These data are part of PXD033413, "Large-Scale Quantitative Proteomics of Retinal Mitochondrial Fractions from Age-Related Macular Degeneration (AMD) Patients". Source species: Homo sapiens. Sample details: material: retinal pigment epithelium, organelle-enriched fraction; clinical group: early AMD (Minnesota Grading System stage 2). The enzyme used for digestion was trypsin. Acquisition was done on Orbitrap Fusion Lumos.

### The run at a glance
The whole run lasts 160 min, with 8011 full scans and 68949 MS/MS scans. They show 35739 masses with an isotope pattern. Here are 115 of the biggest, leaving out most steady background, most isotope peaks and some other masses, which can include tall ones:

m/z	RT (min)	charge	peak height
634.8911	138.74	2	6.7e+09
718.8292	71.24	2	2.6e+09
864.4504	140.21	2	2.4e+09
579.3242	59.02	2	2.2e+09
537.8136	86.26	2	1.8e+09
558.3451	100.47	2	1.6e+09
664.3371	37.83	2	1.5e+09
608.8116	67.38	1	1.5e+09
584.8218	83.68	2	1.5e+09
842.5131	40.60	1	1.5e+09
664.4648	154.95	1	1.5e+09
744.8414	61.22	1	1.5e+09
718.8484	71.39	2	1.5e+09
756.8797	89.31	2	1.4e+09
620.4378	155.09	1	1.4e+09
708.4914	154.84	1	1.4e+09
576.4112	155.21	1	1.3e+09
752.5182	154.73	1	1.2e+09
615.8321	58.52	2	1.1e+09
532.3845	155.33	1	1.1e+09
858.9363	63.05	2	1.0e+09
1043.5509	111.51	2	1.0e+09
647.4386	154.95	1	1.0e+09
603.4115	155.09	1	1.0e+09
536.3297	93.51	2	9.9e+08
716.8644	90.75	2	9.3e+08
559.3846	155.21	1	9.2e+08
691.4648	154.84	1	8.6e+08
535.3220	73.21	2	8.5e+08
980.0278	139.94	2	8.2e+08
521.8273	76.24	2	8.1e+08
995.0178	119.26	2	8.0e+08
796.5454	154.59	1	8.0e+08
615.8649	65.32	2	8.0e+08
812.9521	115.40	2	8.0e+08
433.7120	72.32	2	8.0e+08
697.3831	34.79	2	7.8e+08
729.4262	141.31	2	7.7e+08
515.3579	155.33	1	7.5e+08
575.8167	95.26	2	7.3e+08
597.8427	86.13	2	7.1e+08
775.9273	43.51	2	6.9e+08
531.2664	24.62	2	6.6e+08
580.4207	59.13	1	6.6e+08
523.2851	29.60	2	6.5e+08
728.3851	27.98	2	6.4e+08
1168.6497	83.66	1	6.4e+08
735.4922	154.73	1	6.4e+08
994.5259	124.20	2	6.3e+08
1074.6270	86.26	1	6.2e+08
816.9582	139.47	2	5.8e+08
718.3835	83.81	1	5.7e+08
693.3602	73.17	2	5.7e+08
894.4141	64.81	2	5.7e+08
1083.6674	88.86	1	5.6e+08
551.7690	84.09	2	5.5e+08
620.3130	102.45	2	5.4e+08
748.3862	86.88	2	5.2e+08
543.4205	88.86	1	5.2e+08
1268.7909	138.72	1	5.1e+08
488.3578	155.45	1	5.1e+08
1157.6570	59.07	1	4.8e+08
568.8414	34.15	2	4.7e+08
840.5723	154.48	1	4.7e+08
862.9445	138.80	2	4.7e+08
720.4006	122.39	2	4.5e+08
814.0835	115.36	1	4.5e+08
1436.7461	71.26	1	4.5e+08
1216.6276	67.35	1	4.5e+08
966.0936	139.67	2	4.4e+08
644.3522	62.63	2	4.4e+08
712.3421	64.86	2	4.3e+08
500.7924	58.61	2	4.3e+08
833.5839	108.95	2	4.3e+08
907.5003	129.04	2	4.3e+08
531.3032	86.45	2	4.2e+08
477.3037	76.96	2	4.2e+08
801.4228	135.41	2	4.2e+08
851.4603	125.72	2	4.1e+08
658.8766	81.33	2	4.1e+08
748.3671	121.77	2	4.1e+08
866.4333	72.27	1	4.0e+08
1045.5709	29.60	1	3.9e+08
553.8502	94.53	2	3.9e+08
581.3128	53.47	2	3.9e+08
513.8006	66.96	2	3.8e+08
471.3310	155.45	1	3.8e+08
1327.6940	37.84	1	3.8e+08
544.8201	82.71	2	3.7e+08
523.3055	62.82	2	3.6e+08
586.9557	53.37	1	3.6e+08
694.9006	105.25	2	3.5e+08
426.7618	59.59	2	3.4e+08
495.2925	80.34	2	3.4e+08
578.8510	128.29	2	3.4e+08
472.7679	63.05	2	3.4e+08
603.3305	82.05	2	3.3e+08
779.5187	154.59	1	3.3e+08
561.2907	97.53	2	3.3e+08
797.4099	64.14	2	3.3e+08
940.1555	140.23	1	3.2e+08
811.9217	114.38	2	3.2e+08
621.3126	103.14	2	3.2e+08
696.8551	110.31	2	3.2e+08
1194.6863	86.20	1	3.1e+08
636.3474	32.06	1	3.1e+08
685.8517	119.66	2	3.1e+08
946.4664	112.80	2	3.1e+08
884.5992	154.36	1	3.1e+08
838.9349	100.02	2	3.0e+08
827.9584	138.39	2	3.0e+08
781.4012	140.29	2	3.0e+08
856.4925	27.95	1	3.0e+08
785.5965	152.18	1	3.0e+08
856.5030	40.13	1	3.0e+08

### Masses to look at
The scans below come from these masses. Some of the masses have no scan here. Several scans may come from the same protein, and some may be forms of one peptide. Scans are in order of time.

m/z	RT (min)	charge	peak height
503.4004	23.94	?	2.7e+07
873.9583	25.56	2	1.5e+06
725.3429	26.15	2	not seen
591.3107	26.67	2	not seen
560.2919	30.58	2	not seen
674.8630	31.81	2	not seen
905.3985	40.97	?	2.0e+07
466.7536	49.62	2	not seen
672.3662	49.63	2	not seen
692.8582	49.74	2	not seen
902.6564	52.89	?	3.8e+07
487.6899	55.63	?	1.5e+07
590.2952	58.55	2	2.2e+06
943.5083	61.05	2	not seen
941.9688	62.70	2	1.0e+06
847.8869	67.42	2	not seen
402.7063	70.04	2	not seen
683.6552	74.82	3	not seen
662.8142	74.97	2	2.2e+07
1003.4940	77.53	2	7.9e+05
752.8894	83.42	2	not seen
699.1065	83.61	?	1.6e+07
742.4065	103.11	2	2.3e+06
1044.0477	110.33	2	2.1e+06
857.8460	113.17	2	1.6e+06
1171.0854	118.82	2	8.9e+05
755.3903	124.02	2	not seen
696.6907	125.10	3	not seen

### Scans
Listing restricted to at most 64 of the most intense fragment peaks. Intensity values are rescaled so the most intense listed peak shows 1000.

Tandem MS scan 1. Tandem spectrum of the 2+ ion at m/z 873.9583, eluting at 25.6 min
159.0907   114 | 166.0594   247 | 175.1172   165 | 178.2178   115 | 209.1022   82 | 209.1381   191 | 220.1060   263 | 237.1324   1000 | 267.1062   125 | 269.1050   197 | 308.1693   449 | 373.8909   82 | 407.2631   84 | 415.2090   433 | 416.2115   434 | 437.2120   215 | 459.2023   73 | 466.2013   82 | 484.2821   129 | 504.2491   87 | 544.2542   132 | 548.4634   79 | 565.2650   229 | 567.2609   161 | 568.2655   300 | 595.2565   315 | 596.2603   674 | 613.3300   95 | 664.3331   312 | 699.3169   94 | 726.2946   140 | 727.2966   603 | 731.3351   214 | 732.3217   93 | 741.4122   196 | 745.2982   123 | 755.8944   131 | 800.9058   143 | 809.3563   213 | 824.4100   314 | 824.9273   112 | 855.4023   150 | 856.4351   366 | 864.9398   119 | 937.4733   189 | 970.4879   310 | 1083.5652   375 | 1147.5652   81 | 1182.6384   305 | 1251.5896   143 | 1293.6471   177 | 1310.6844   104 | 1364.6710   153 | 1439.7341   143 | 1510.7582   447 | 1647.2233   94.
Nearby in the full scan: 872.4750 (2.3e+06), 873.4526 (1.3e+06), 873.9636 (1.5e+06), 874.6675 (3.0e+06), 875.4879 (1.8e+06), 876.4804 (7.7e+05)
Candidate: VHAEQVLNDKESHIK (99%)
Protein: Melanoma inhibitory activity protein 2 (MIA2, Q96PC5)
Peak labels: 237.1324 b2, 308.1693 b3, 1510.7582 y13, 1083.5652 y9, 856.4351 y7, 824.4100 y14^2+, 664.3331 b6, 970.4879 y8, 1182.6384 y10, 565.2650 b5, 437.2120 b4, 741.4122 y6, 209.1381 a2, 1293.6471 y11-NH3, 800.9058 b14^2+, 1439.7341 y12, 755.8944 y13^2+, 484.2821 y4, 864.9398 p-H2O^2+, 1310.6844 y11, 613.3300 y5, 209.1022 internal-HA, 466.2013 internal-HAEQ

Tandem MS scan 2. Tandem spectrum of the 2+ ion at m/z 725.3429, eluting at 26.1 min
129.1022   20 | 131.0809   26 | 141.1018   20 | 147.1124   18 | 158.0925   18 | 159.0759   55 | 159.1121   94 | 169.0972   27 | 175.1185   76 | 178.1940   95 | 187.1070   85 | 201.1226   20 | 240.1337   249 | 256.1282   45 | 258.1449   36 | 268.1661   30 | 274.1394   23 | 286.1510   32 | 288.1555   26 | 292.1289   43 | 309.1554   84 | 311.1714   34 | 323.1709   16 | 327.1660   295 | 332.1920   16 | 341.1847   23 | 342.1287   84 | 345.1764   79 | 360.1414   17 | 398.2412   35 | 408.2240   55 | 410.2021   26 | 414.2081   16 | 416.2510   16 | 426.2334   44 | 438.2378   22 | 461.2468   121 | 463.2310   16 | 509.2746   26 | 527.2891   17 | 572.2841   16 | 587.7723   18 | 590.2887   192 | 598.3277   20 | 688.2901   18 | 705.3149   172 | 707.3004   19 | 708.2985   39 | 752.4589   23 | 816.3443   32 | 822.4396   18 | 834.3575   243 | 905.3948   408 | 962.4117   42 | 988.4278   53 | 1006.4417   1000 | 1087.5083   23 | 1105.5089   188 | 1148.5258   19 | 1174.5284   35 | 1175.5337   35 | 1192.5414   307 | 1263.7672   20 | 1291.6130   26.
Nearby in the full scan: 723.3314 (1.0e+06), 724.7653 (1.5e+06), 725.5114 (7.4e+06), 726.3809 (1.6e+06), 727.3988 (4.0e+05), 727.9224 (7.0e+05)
Candidate: ASVSVTAEDEGTQR (99%)
Protein: Intercellular adhesion molecule 1 (ICAM1, P05362)
Peak labels: 1006.4417 y9, 905.3948 y8, 1192.5414 y11, 327.1660 b4-H2O, 240.1337 b3-H2O, 834.3575 y7, 590.2887 y5, 1105.5089 y10, 705.3149 y6, 461.2468 y4, 159.1121 internal-SV-CO, 187.1070 internal-SV, 345.1764 b4, 175.1185 y1, 159.0759 b2, 988.4278 y9-H2O, 256.1282 internal-SVS-H2O, 426.2334 b5-H2O, 258.1449 b3, 1175.5337 y11-H2O 13C, 1174.5284 y11-H2O, 816.3443 y7-H2O, 286.1510 y2-NH3, 169.0972 internal-SV-H2O, 288.1555 internal-SVT, 131.0809 a2, 1291.6130 y12, 1087.5083 y10-H2O, 274.1394 internal-SVS, 201.1226 internal-VT, 688.2901 y6-NH3, 158.0925 y1-NH3, 587.7723 y11-H2O^2+

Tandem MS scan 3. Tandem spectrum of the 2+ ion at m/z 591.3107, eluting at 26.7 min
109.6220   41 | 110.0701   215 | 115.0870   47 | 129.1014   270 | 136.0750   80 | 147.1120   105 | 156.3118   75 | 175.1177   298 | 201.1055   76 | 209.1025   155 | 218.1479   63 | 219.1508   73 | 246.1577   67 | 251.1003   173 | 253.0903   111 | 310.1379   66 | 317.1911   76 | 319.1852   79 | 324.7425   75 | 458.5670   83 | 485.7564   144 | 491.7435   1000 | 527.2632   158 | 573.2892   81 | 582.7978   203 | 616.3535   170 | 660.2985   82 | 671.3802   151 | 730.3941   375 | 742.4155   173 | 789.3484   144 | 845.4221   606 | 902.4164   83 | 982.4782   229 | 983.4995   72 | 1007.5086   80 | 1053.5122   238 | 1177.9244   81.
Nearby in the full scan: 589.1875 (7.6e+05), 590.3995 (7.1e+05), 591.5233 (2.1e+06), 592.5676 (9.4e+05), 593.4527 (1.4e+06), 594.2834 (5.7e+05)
Candidate: KAHDNWLAAR (99%)
Protein: Melanoma inhibitory activity protein 2 (MIA2, Q96PC5)
Peak labels: 491.7435 y8^2+, 845.4221 y7, 730.3941 y6, 175.1177 y1, 1053.5122 y9, 982.4782 y8, 110.0701 imm(H), 582.7978 p-NH3^2+, 616.3535 y5, 527.2632 y9^2+, 209.1025 internal-AH, 253.0903 internal-HD, 1007.5086 b9, 319.1852 b3-H2O, 317.1911 y3, 246.1577 y2

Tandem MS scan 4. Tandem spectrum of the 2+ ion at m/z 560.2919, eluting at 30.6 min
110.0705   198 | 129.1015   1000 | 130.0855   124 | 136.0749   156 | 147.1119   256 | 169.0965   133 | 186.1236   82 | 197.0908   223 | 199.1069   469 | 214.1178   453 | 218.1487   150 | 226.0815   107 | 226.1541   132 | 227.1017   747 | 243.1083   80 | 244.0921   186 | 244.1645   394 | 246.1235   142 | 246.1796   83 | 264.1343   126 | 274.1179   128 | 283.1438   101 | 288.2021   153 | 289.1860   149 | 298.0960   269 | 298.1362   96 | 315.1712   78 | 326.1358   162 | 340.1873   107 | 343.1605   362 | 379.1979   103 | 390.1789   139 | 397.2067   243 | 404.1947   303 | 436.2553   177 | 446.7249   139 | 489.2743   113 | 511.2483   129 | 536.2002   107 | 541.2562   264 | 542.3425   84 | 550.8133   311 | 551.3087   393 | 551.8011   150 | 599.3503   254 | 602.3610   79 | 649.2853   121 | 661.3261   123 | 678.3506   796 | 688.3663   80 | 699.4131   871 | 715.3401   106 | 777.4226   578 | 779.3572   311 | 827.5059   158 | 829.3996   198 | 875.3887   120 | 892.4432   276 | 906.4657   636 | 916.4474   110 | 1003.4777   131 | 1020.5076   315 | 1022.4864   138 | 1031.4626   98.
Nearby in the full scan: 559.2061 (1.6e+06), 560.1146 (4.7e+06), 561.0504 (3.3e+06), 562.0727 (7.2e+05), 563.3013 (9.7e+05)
Candidate: VNEVNQFAAK (99%)
Protein: Spectrin alpha chain, non-erythrocytic 1 (SPTAN1, Q13813)
Peak labels: 129.1015 y1-H2O, 678.3506 y6, 906.4657 y8, 777.4226 y7, 214.1178 b2, 343.1605 b3, 1020.5076 y9, 147.1119 y1, 197.0908 b2-NH3, 436.2553 y4, 326.1358 b3-NH3, 218.1487 y2, 289.1860 y3, 390.1789 internal-NQF, 1003.4777 y9-NH3, 130.0855 y1-NH3, 661.3261 y6-NH3, 186.1236 a2

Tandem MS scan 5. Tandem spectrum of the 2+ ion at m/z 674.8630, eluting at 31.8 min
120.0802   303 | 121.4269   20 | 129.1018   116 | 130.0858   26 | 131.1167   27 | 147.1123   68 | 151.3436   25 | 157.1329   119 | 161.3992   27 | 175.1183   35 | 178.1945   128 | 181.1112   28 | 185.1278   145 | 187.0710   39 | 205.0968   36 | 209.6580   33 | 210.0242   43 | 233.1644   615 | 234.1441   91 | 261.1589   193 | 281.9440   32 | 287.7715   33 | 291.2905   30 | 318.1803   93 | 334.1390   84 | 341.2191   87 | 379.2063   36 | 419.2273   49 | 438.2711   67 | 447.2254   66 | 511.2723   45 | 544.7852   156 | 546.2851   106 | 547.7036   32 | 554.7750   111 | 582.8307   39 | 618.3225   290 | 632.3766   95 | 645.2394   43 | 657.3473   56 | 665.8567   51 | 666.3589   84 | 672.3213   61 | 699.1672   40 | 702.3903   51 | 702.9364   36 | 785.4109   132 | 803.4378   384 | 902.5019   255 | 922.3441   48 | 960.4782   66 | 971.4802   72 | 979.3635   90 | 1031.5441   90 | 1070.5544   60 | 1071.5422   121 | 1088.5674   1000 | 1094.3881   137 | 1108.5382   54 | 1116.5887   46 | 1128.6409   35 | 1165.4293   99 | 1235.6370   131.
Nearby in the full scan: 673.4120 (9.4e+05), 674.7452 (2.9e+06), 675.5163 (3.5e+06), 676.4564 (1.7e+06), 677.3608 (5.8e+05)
Candidate: LFGEVTRPTNSK (99%)
Protein: Small ribosomal subunit protein mS33 (MRPS33, Q9Y291)
Peak labels: 1088.5674 y10, 233.1644 a2, 803.4378 b7, 120.0802 imm(F), 618.3225 y11^2+, 902.5019 y8, 261.1589 b2, 544.7852 y10^2+, 1235.6370 y11, 1071.5422 y10-NH3, 129.1018 y1-H2O, 546.2851 b5, 318.1803 b3, 234.1441 y2, 1031.5441 y9, 334.1390 internal-FGE, 147.1123 y1, 447.2254 b4, 1070.5544 y10-H2O, 702.3903 y6, 665.8567 p-H2O^2+, 419.2273 a4, 187.0710 internal-GE, 205.0968 internal-FG, 130.0858 y1-NH3

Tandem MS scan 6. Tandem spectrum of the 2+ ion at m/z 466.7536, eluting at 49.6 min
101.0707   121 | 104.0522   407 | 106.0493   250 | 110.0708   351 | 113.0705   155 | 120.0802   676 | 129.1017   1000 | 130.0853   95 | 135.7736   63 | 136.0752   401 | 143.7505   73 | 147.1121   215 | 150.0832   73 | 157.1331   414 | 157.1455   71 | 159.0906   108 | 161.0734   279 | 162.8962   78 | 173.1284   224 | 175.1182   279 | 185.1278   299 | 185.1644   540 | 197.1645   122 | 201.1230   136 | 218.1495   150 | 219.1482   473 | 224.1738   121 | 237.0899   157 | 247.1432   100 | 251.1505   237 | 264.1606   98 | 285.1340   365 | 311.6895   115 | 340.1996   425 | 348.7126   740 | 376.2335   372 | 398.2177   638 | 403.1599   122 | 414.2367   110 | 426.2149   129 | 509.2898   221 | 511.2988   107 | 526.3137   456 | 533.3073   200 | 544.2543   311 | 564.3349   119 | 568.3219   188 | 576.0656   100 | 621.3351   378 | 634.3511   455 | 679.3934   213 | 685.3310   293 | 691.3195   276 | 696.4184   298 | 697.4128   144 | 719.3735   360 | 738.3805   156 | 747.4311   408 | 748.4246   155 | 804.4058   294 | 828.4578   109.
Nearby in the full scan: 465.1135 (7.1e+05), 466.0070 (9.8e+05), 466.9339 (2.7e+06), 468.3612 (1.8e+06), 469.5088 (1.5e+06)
Candidate: KLFHLGMS (99%)
Protein: Sulfide:quinone oxidoreductase, mitochondrial (SQOR, Q9Y6N5)
Peak labels: 348.7126 b6^2+, 120.0802 imm(F), 398.2177 internal-LFH, 526.3137 b4, 340.1996 b6-NH3^2+, 104.0522 imm(M), 110.0708 imm(H), 544.2543 y5, 696.4184 b6, 804.4058 y7, 691.3195 y6, 106.0493 y1, 509.2898 b4-NH3, 679.3934 b6-NH3, 237.0899 y2, 224.1738 b2-H2O, 311.6895 b5-NH3^2+, 414.2367 b7^2+, 511.2988 internal-LFHL

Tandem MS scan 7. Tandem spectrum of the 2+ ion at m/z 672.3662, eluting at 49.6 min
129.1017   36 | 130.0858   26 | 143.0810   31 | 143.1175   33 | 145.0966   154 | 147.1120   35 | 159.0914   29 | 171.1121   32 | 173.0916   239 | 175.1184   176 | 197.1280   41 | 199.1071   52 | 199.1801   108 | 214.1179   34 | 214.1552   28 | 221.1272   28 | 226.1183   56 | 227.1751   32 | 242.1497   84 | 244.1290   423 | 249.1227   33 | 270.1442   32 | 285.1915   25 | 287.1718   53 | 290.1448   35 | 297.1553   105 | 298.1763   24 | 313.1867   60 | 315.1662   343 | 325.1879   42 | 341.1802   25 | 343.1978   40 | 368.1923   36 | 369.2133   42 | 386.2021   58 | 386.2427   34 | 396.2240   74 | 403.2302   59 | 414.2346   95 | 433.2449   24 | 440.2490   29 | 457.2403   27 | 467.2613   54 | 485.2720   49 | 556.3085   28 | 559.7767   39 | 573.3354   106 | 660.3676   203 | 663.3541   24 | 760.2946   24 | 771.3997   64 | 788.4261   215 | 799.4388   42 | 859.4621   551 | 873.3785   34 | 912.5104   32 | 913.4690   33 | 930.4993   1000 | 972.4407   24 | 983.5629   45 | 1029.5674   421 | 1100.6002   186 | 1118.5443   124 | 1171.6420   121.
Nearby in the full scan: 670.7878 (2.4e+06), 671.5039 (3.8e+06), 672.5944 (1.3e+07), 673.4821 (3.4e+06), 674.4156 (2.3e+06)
Candidate: TAAAVAAQSGILDR (99%)
Protein: Sulfide:quinone oxidoreductase, mitochondrial (SQOR, Q9Y6N5)
Peak labels: 930.4993 y9, 859.4621 y8, 244.1290 b3, 1029.5674 y10, 315.1662 b4, 173.0916 b2, 788.4261 y7, 660.3676 y6, 1100.6002 y11, 175.1184 y1, 145.0966 a2, 1171.6420 y12, 199.1801 internal-IL-CO, 573.3354 y5, 297.1553 b4-H2O, 414.2346 b5, 242.1497 internal-AAV, 396.2240 b5-H2O, 771.3997 b9, 313.1867 internal-AAAV, 403.2302 y3, 386.2021 y3-NH3, 226.1183 b3-H2O, 467.2613 b6-H2O, 287.1718 a4, 485.2720 b6, 290.1448 y2, 386.2427 a5, 214.1179 internal-AAA, 143.1175 internal-AV-CO, 913.4690 y9-NH3, 171.1121 internal-AV, 227.1751 internal-IL, 143.0810 internal-AA, 556.3085 b7, 457.2403 y9-NH3^2+

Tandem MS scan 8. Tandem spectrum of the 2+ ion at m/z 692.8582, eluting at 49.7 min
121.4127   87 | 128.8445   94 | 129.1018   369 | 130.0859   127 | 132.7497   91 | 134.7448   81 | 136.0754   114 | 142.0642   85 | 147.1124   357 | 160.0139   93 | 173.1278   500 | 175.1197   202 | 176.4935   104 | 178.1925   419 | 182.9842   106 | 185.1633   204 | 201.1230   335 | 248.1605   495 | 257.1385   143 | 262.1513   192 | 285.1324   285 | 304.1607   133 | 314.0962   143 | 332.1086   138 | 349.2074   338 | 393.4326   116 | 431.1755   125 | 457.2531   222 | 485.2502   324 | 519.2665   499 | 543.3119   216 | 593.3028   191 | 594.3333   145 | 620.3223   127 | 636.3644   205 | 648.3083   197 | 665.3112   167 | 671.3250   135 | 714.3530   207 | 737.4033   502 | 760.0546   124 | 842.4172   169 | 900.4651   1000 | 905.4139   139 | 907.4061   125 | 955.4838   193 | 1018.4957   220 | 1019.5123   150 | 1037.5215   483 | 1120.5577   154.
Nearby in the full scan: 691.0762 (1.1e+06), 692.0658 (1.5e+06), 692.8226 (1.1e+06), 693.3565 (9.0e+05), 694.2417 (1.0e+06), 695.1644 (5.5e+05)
Candidate: SLFHYTSSITTK (99%)
Protein: Calcium-independent phospholipase A2-gamma (PNPLA8, Q9NP80)
Peak labels: 900.4651 y8, 737.4033 y7, 173.1278 a2, 519.2665 y9^2+, 248.1605 y2, 1037.5215 y9, 129.1018 y1-H2O, 147.1124 y1, 349.2074 y3, 201.1230 b2, 485.2502 b4, 285.1324 internal-FH, 457.2531 a4, 1018.4957 b9-H2O, 648.3083 b5, 1019.5123 y9-H2O, 257.1385 internal-FH-CO, 905.4139 b8-H2O, 130.0859 y1-NH3, 620.3223 a5, 136.0754 imm(Y)

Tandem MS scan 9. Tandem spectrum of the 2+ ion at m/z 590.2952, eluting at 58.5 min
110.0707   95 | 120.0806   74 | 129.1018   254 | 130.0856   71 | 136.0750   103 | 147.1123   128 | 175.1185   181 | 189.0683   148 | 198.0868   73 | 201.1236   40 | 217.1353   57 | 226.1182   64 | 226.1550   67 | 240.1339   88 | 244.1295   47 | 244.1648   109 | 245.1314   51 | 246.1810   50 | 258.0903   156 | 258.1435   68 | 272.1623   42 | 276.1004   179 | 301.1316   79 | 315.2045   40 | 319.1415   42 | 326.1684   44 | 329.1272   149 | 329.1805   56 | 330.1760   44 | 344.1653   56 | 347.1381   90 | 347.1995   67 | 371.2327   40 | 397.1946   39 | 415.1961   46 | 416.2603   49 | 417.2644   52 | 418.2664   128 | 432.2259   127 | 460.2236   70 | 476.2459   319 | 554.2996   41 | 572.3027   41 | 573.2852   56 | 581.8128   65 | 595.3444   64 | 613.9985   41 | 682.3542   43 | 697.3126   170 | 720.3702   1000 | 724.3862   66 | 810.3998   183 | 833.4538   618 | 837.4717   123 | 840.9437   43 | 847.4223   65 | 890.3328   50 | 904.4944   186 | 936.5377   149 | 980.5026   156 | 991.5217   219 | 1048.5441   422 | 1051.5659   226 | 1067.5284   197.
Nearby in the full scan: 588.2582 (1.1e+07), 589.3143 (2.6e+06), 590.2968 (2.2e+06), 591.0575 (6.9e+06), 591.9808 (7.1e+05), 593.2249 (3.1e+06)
Candidate: MGSALMIETAR (99%)
Protein: Calcium-independent phospholipase A2-gamma (PNPLA8, Q9NP80)
Peak labels: 720.3702 y6, 833.4538 y7, 1048.5441 y10, 476.2459 y4, 991.5217 y9, 904.4944 y8, 175.1185 y1, 276.1004 b3, 258.0903 b3-H2O, 329.1272 b4-H2O, 189.0683 b2, 432.2259 a5, 347.1381 b4, 460.2236 b5, 347.1995 y3, 217.1353 internal-LM-CO, 329.1805 internal-GSAL, 245.1314 internal-LM, 330.1760 y3-NH3, 272.1623 internal-SAL, 319.1415 a4, 572.3027 y5-NH3
Another precursor seems to contribute: KDVLETFTVK (2+, m/z 590.33): 147.1123 y1, 244.1295 b2, 246.1810 y2, 595.3444 y5, 724.3862 y6, 837.4717 y7, 936.5377 y8, 1051.5659 y9

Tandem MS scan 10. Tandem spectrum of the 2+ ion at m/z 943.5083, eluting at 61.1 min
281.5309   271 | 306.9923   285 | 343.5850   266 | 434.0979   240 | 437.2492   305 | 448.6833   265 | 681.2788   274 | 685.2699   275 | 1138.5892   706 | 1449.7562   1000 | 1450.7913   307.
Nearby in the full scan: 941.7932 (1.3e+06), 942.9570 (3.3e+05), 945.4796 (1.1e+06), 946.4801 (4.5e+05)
Candidate: VISHPTLPISITAHEDR (60%); alternatively something unlisted (40%)
Protein: Striatin (STRN, O43815), if the peptide is right
Peak labels: 1449.7562 y13, 1138.5892 y10, 437.2492 b4

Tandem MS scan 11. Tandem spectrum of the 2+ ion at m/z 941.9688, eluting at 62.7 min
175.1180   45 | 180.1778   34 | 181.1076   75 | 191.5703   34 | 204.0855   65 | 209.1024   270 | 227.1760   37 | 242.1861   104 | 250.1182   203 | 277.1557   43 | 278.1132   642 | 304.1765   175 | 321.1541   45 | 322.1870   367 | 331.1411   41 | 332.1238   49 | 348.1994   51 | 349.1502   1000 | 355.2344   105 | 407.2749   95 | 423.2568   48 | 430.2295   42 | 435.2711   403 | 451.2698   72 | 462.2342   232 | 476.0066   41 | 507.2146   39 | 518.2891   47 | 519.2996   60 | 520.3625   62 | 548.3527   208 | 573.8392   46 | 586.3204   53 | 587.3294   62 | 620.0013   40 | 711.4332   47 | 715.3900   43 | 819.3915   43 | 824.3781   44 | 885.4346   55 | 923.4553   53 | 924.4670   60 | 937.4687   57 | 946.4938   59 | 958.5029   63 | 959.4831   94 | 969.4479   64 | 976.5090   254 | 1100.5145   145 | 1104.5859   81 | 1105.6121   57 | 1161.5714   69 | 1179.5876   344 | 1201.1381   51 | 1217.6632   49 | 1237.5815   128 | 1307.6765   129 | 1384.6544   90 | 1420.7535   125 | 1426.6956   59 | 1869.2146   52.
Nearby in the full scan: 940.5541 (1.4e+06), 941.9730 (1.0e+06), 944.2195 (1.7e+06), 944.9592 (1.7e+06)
Candidate: LKQEFHYIEEDLYR (90%)
Protein: Golgin subfamily A member 5 (GOLGA5, Q8TBA6)
Peak labels: 1100.5145 y8, 1237.5815 y9, 242.1861 b2, 1384.6544 y10, 451.2698 y3, 946.4938 b7, 937.4687 y7, 885.4346 y13^2+, 321.1541 y2-NH3, 175.1180 y1, 824.3781 y6

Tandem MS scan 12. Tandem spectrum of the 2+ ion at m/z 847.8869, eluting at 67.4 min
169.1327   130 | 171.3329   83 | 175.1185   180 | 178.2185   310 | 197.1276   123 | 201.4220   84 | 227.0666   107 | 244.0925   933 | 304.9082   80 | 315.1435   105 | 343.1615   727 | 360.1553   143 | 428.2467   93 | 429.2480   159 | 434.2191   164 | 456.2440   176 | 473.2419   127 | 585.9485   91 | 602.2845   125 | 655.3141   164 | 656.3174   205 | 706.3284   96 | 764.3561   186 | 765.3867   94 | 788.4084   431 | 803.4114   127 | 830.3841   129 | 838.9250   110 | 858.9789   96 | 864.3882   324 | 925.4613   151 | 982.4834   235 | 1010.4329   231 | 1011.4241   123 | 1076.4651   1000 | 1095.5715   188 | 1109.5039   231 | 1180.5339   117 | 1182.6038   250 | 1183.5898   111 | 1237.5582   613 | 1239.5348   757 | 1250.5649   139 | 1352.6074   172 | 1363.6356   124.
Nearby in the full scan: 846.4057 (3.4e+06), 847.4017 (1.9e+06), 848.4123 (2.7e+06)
Candidate: DQVIYPDSVEDMQR (99%)
Protein: ATP-binding cassette sub-family D member 1 (ABCD1, P33897)
Peak labels: 1076.4651 y9, 244.0925 b2, 1239.5348 y10, 343.1615 b3, 864.3882 y7, 175.1185 y1, 456.2440 b4, 1352.6074 y11, 434.2191 y3, 602.2845 b5-NH3, 227.0666 b2-NH3, 428.2467 a4

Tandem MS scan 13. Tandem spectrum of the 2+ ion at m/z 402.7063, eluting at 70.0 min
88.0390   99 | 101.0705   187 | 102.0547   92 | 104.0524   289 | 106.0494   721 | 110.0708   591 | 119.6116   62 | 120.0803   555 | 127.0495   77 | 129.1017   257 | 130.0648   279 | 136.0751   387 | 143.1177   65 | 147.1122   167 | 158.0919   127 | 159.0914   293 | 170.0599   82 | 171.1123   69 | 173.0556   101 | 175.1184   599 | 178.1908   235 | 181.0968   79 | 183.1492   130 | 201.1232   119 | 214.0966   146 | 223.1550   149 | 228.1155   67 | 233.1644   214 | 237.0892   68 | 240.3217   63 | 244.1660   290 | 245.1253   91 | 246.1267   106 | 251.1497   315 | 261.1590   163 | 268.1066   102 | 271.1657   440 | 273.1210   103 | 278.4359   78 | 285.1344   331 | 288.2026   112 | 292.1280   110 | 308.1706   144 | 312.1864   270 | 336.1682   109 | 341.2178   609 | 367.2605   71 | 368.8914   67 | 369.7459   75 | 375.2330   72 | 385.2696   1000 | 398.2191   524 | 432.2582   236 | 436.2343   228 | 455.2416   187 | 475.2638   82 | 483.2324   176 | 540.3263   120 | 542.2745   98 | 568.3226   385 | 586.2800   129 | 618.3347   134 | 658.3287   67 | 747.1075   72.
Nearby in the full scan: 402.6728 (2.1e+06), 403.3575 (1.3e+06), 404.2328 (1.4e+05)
Compared with scan 6, this peptide measures about 128.09 Da lighter. Recurring here: scan 6's y1 and y2. Shifted by that mass: that scan's b4 to 398.2191 (b3 here), b6 to 568.3226 (b5 here).
Candidate: LFHLGMS (70%); alternatively something unlisted (30%)
Protein: Sulfide:quinone oxidoreductase, mitochondrial (SQOR, Q9Y6N5), if the peptide is right
Peak labels: 106.0494 y1, 110.0708 imm(H), 120.0803 imm(F), 398.2191 b3, 568.3226 b5, 104.0524 imm(M), 233.1644 a2, 455.2416 internal-FHLG, 261.1590 b2, 308.1706 internal-HLG, 540.3263 a5, 88.0390 y1-H2O, 237.0892 y2

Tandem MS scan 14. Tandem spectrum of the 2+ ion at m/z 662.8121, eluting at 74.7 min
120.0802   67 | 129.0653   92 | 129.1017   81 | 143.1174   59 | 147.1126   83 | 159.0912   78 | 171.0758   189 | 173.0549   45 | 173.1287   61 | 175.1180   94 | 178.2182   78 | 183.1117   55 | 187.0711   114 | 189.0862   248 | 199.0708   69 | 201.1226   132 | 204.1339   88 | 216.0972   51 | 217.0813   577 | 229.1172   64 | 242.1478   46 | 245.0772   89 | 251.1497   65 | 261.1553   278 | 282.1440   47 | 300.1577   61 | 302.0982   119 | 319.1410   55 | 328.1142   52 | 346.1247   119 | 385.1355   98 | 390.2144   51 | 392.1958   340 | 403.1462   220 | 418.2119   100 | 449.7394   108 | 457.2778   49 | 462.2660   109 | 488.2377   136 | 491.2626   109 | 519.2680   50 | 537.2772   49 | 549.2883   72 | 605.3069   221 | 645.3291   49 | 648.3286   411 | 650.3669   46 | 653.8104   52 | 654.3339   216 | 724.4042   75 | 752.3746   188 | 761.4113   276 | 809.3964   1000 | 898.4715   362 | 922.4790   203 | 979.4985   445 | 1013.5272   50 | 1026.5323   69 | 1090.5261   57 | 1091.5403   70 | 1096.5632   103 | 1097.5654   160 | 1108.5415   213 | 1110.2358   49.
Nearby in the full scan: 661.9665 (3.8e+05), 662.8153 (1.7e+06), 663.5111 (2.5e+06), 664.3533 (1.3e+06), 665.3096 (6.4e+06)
Candidate: TDEGLGFNVMGGK (99%)
Protein: Protein lin-7 homolog A (LIN7A, O14910)
Peak labels: 809.3964 y8, 217.0813 b2, 979.4985 y10, 392.1958 y4, 261.1553 y3, 189.0862 a2, 605.3069 y6, 403.1462 b4, 1108.5415 y11, 922.4790 y9, 752.3746 y7, 302.0982 internal-DEG, 346.1247 b3, 187.0711 internal-EG, 491.2626 y5, 385.1355 b4-H2O, 245.0772 internal-DE, 204.1339 y2, 147.1126 y1, 129.1017 y1-H2O, 199.0708 b2-H2O, 120.0802 imm(F), 300.1577 internal-EGL, 1090.5261 y11-H2O, 319.1410 internal-GFN, 328.1142 b3-H2O, 653.8104 p-H2O^2+, 282.1440 internal-EGL-H2O

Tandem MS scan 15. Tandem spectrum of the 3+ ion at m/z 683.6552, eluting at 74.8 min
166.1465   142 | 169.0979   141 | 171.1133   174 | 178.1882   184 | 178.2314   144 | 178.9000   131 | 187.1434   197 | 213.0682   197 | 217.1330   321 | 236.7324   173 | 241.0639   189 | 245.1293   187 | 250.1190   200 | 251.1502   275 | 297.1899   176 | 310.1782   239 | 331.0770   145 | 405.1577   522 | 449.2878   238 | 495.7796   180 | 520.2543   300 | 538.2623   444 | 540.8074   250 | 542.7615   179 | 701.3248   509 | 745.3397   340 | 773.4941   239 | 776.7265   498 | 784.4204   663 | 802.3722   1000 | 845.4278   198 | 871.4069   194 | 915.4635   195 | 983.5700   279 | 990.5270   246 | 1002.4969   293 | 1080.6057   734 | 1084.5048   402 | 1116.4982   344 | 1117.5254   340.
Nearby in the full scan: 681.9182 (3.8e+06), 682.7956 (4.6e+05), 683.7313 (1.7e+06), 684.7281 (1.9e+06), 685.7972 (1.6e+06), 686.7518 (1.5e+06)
Candidate: VPAHDPDISDSLTYSFER (90%)
Protein: Cadherin EGF LAG seven-pass G-type receptor 2 (CELSR2, Q9HCU4)
Peak labels: 802.3722 y6, 701.3248 y5, 538.2623 y4, 1116.4982 b11-H2O, 1117.5254 y9, 520.2543 b5, 1002.4969 y8, 845.4278 b8, 915.4635 y7

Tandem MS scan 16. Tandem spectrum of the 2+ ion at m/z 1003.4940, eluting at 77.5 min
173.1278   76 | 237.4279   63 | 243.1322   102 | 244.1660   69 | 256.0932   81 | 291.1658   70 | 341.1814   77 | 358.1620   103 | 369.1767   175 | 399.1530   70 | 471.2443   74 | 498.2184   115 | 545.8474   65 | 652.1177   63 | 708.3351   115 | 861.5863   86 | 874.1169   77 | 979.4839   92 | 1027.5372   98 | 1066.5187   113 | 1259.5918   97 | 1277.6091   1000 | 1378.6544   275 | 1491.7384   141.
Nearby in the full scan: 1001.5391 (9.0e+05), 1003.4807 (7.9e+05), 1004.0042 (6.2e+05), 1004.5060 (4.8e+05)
Candidate: RDLELTPNSGTLC(+57.02)GSLSGK with an M+1 precursor (65%); alternatively RDLELTPN(+0.98)SGTLC(+57.02)GSLSGK (25%)
Deamidation and a 13C precursor both add about 1 Da.
Protein: MAGUK p55 subfamily member 2 (MPP2, Q14168)
Peak labels for the first candidate: 1277.6091 y13, 1378.6544 y14, 1491.7384 y15, 708.3351 y7, 1066.5187 y11, 358.1620 internal-DLE, 243.1322 internal-LE, 1259.5918 y13-H2O, 979.4839 y10, 471.2443 internal-DLEL, 291.1658 y3

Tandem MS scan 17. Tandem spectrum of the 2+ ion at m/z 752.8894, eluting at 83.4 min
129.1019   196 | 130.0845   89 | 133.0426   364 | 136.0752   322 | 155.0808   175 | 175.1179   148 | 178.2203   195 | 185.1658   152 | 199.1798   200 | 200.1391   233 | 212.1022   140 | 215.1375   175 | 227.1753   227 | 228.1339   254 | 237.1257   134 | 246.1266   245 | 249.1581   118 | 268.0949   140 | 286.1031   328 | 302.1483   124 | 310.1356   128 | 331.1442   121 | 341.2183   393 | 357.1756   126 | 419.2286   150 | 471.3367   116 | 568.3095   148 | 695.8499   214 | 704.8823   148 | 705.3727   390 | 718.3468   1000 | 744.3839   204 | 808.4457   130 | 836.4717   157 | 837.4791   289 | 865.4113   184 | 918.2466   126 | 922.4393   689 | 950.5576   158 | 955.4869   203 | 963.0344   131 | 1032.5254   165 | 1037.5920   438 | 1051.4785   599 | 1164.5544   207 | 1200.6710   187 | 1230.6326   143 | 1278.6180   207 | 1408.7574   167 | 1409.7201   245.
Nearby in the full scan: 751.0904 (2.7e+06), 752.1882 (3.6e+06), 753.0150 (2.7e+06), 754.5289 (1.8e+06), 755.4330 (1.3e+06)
Candidate: LLNLEGFPSGSQSR (99%)
Protein: ATP-dependent RNA helicase SUPV3L1, mitochondrial (SUPV3L1, Q8IYB8)
Peak labels: 718.3468 y7, 922.4393 y9, 1051.4785 y10, 341.2183 b3, 227.1753 b2, 1164.5544 y11, 1278.6180 y12, 744.3839 p-NH3^2+, 199.1798 a2, 865.4113 y8, 175.1179 y1, 357.1756 internal-NLE, 302.1483 internal-GFP

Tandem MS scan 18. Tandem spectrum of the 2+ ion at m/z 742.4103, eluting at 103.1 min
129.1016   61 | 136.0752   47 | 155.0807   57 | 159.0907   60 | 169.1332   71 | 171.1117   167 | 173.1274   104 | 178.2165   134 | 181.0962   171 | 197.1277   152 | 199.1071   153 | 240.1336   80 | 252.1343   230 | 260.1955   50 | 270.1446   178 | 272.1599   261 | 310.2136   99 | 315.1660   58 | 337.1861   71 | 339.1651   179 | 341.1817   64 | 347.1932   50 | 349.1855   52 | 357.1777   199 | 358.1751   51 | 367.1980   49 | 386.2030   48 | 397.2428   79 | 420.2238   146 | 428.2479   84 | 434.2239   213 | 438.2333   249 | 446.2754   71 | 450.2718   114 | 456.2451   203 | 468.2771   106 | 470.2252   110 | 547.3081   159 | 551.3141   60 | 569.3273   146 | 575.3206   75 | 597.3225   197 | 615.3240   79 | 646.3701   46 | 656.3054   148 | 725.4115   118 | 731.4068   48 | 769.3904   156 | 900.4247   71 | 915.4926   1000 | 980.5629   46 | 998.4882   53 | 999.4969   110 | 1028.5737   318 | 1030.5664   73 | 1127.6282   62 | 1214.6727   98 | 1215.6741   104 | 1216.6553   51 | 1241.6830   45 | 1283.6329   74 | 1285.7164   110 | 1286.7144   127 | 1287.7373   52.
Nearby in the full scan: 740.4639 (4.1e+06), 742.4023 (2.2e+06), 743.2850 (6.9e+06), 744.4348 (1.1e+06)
Candidate: PTASVIPSGVEWIK (99%)
Protein: Sulfide:quinone oxidoreductase, mitochondrial (SQOR, Q9Y6N5)
Peak labels: 915.4926 y8, 1028.5737 y9, 438.2333 b5-H2O, 252.1343 b3-H2O, 456.2451 b5, 357.1777 b4, 339.1651 b4-H2O, 270.1446 b3, 181.0962 b2-H2O, 171.1117 a2, 199.1071 b2, 656.3054 internal-PSGVEW, 569.3273 b6, 1286.7144 y12 13C, 1285.7164 y12, 470.2252 internal-PSGVE, 1215.6741 y11 13C, 310.2136 internal-VIP, 1214.6727 y11, 428.2479 a5, 397.2428 internal-SVIP, 575.3206 y4, 446.2754 y3, 341.1817 internal-PSGV, 129.1016 y1-H2O, 551.3141 b6-H2O, 159.0907 imm(W), 260.1955 y2, 731.4068 y6

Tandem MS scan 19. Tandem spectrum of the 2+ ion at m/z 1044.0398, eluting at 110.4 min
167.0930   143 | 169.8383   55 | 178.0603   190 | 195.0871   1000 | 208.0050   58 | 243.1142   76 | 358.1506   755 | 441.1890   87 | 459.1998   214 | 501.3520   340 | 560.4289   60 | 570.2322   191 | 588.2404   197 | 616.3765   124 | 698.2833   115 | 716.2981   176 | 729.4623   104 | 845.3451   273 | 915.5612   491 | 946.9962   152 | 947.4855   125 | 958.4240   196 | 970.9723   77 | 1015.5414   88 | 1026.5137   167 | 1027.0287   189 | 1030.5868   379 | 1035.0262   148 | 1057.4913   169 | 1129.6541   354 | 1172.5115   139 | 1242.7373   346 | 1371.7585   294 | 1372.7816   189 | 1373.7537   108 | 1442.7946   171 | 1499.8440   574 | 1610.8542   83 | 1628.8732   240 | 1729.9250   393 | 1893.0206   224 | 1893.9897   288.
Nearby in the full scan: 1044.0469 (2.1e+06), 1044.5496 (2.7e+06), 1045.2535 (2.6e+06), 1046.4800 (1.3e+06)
Candidate: GHYTEGAELVDSVLDVVRK (99%)
Protein: Tubulin beta-4B chain (TUBB4B, P68371) (or a close relative)
Peak labels: 195.0871 b2, 358.1506 b3, 1499.8440 y14, 915.5612 y8, 1729.9250 y16, 1030.5868 y9, 1129.6541 y10, 1242.7373 y11, 501.3520 y4, 1371.7585 y12, 845.3451 b8, 1628.8732 y15, 1893.0206 y17, 459.1998 b4, 588.2404 b5, 958.4240 b9, 570.2322 b5-H2O, 716.2981 b7, 1442.7946 y13, 1057.4913 b10, 946.9962 y17^2+, 1035.0262 p-H2O^2+, 167.0930 a2, 1172.5115 b11, 616.3765 y5, 698.2833 b7-H2O, 729.4623 y6, 1015.5414 y18^2+, 441.1890 b4-H2O, 1610.8542 y15-H2O, 970.9723 b18^2+

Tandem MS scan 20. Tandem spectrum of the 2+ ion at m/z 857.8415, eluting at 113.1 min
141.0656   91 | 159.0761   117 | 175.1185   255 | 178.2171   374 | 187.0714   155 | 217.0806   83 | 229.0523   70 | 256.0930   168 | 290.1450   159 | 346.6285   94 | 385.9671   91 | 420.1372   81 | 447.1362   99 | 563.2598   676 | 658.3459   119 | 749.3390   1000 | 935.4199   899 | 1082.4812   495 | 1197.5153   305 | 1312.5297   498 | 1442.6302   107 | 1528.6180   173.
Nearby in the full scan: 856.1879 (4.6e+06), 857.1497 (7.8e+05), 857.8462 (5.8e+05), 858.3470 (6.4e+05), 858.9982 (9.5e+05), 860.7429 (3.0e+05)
Candidate: GESEDDFWWC(+57.02)IDR (99%)
Protein: Adenosylhomocysteinase 3 (AHCYL2, Q96HN2) (or a close relative)
Peak labels: 749.3390 y5, 935.4199 y6, 563.2598 y4, 1312.5297 y9, 1082.4812 y7, 1197.5153 y8, 175.1185 y1, 1528.6180 y11, 256.0930 b3-H2O, 290.1450 y2, 187.0714 b2, 159.0761 a2, 447.1362 internal-SEDD, 217.0806 internal-ES

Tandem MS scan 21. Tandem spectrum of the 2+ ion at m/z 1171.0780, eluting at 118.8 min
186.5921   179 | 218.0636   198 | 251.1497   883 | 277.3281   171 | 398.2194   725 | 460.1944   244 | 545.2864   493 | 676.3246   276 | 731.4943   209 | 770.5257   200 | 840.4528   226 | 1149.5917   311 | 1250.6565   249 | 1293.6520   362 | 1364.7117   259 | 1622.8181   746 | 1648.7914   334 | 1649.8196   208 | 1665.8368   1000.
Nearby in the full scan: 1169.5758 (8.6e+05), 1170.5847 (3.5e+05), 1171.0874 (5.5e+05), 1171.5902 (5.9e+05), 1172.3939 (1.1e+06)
Candidate: LHFFMPGFAPLTSR(+0.98)GSQQYR (85%); alternatively something unlisted (15%)
Protein: Tubulin beta-4B chain (TUBB4B, P68371) (or a close relative)
Peak labels: 1665.8368 y15, 251.1497 b2, 398.2194 b3, 545.2864 b4, 1293.6520 y11, 1648.7914 y15-NH3, 676.3246 b5, 1364.7117 y12

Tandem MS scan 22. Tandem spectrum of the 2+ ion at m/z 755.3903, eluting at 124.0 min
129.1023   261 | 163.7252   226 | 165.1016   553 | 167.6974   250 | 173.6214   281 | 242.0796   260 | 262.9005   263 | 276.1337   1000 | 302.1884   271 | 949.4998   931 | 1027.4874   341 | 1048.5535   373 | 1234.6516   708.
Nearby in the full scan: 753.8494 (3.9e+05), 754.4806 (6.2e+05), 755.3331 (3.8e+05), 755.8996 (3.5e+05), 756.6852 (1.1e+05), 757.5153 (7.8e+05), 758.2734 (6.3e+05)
Candidate: FQWVSLC(+57.02)VTELK (90%)
Protein: Rho guanine nucleotide exchange factor 37 (ARHGEF37, A1IGU5)
Peak labels: 276.1337 b2, 949.4998 y8, 1234.6516 y10, 1048.5535 y9, 129.1023 y1-H2O

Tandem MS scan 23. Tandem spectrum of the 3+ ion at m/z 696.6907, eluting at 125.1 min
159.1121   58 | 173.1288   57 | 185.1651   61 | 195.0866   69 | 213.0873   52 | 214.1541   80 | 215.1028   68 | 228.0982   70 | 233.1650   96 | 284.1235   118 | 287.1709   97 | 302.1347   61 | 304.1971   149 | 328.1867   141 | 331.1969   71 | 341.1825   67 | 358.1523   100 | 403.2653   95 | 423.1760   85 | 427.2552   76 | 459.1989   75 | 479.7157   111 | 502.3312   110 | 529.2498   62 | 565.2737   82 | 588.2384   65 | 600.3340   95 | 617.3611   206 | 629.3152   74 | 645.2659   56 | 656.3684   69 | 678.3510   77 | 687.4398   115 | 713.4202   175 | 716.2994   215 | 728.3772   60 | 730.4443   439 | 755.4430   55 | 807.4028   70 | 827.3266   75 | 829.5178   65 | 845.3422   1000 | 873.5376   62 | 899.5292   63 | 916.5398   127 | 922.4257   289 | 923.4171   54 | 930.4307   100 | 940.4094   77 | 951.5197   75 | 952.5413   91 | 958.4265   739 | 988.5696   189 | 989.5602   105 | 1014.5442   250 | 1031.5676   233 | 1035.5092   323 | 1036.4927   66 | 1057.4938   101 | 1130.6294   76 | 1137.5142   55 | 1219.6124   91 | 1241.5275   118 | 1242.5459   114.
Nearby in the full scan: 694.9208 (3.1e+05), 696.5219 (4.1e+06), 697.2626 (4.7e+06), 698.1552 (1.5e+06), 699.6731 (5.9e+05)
Against scan 19, this peptide measures about 0.99 Da heavier. The peaks in common include scan 19's b2, b3, b4, b5, b7, b8, b9 and b10. Shifted by that mass: scan 19's y4 to 502.3312, y5 to 617.3611, y6 to 730.4443, y8 to 916.5398, y9 to 1031.5676.
Candidate: GHYTEGAELVDSVLDVVR(+0.98)K (90%)
Protein: Tubulin beta-4B chain (TUBB4B, P68371) (or a close relative)
Peak labels: 845.3422 b8, 958.4265 b9, 730.4443 y6, 1014.5442 y9-NH3, 1031.5676 y9, 716.2994 b7, 617.3611 y5, 713.4202 y6-NH3, 304.1971 y2, 328.1867 internal-LVD, 916.5398 y8, 1241.5275 b12-H2O, 284.1235 internal-VDS-H2O, 479.7157 b9^2+, 502.3312 y4, 1057.4938 b10, 358.1523 b3, 930.4307 a9, 287.1709 y2-NH3, 403.2653 y3, 600.3340 y5-NH3, 423.1760 b8^2+, 940.4094 b9-H2O, 1130.6294 y10, 427.2552 internal-VLDV, 827.3266 b8-H2O, 459.1989 b4, 195.0866 b2, 215.1028 internal-VD, 829.5178 y7, 588.2384 b5, 899.5292 y8-NH3, 529.2498 b10^2+, 302.1347 internal-VDS, 645.2659 b6

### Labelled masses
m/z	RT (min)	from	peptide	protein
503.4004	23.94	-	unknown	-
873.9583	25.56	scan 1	VHAEQVLNDKESHIK	MIA2
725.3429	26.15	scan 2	ASVSVTAEDEGTQR	ICAM1
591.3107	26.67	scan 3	KAHDNWLAAR	MIA2
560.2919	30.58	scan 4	VNEVNQFAAK	SPTAN1
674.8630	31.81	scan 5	LFGEVTRPTNSK	MRPS33
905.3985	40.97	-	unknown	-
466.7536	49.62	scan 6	KLFHLGMS	SQOR
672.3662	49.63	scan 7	TAAAVAAQSGILDR	SQOR
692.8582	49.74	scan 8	SLFHYTSSITTK	PNPLA8
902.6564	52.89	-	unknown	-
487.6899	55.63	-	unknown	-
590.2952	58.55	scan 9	MGSALMIETAR	PNPLA8
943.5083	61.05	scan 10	VISHPTLPISITAHEDR (uncertain)	STRN, if the peptide is right
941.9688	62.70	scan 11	LKQEFHYIEEDLYR	GOLGA5
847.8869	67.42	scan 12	DQVIYPDSVEDMQR	ABCD1
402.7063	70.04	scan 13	LFHLGMS (uncertain)	SQOR, if the peptide is right
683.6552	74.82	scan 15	VPAHDPDISDSLTYSFER	CELSR2
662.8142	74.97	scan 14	TDEGLGFNVMGGK	LIN7A
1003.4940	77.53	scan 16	RDLELTPNSGTLC(+57.02)GSLSGK with an M+1 precursor (uncertain)	MPP2
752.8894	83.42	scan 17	LLNLEGFPSGSQSR	SUPV3L1
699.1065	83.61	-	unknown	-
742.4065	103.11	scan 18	PTASVIPSGVEWIK	SQOR
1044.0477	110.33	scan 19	GHYTEGAELVDSVLDVVRK	TUBB4B (or a close relative)
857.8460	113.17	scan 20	GESEDDFWWC(+57.02)IDR	AHCYL2 (or a close relative)
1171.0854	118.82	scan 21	LHFFMPGFAPLTSR(+0.98)GSQQYR	TUBB4B (or a close relative)
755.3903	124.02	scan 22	FQWVSLC(+57.02)VTELK	ARHGEF37
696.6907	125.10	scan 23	GHYTEGAELVDSVLDVVR(+0.98)K	TUBB4B (or a close relative)

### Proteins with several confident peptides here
- Scans 1 and 3: 2 peptides of Melanoma inhibitory activity protein 2 (MIA2, Q96PC5). These scans cover residues 859-873 and 1067-1076 of its 1412 residues.
- Scans 6, 7 and 18: 3 peptides of Sulfide:quinone oxidoreductase, mitochondrial (SQOR, Q9Y6N5). These scans cover residues 102-115, 345-358 and 443-450 of its 450 residues. Scan 13 may belong here too.
- Scans 8 and 9: 2 peptides of Calcium-independent phospholipase A2-gamma (PNPLA8, Q9NP80). These scans cover residues 188-199 and 545-555 of its 782 residues.
- Scans 19, 21 and 23: 2 peptides of Tubulin beta-4B chain (TUBB4B, P68371). These scans cover residues 104-122 and 263-282 of its 445 residues. Each could also come from a close relative.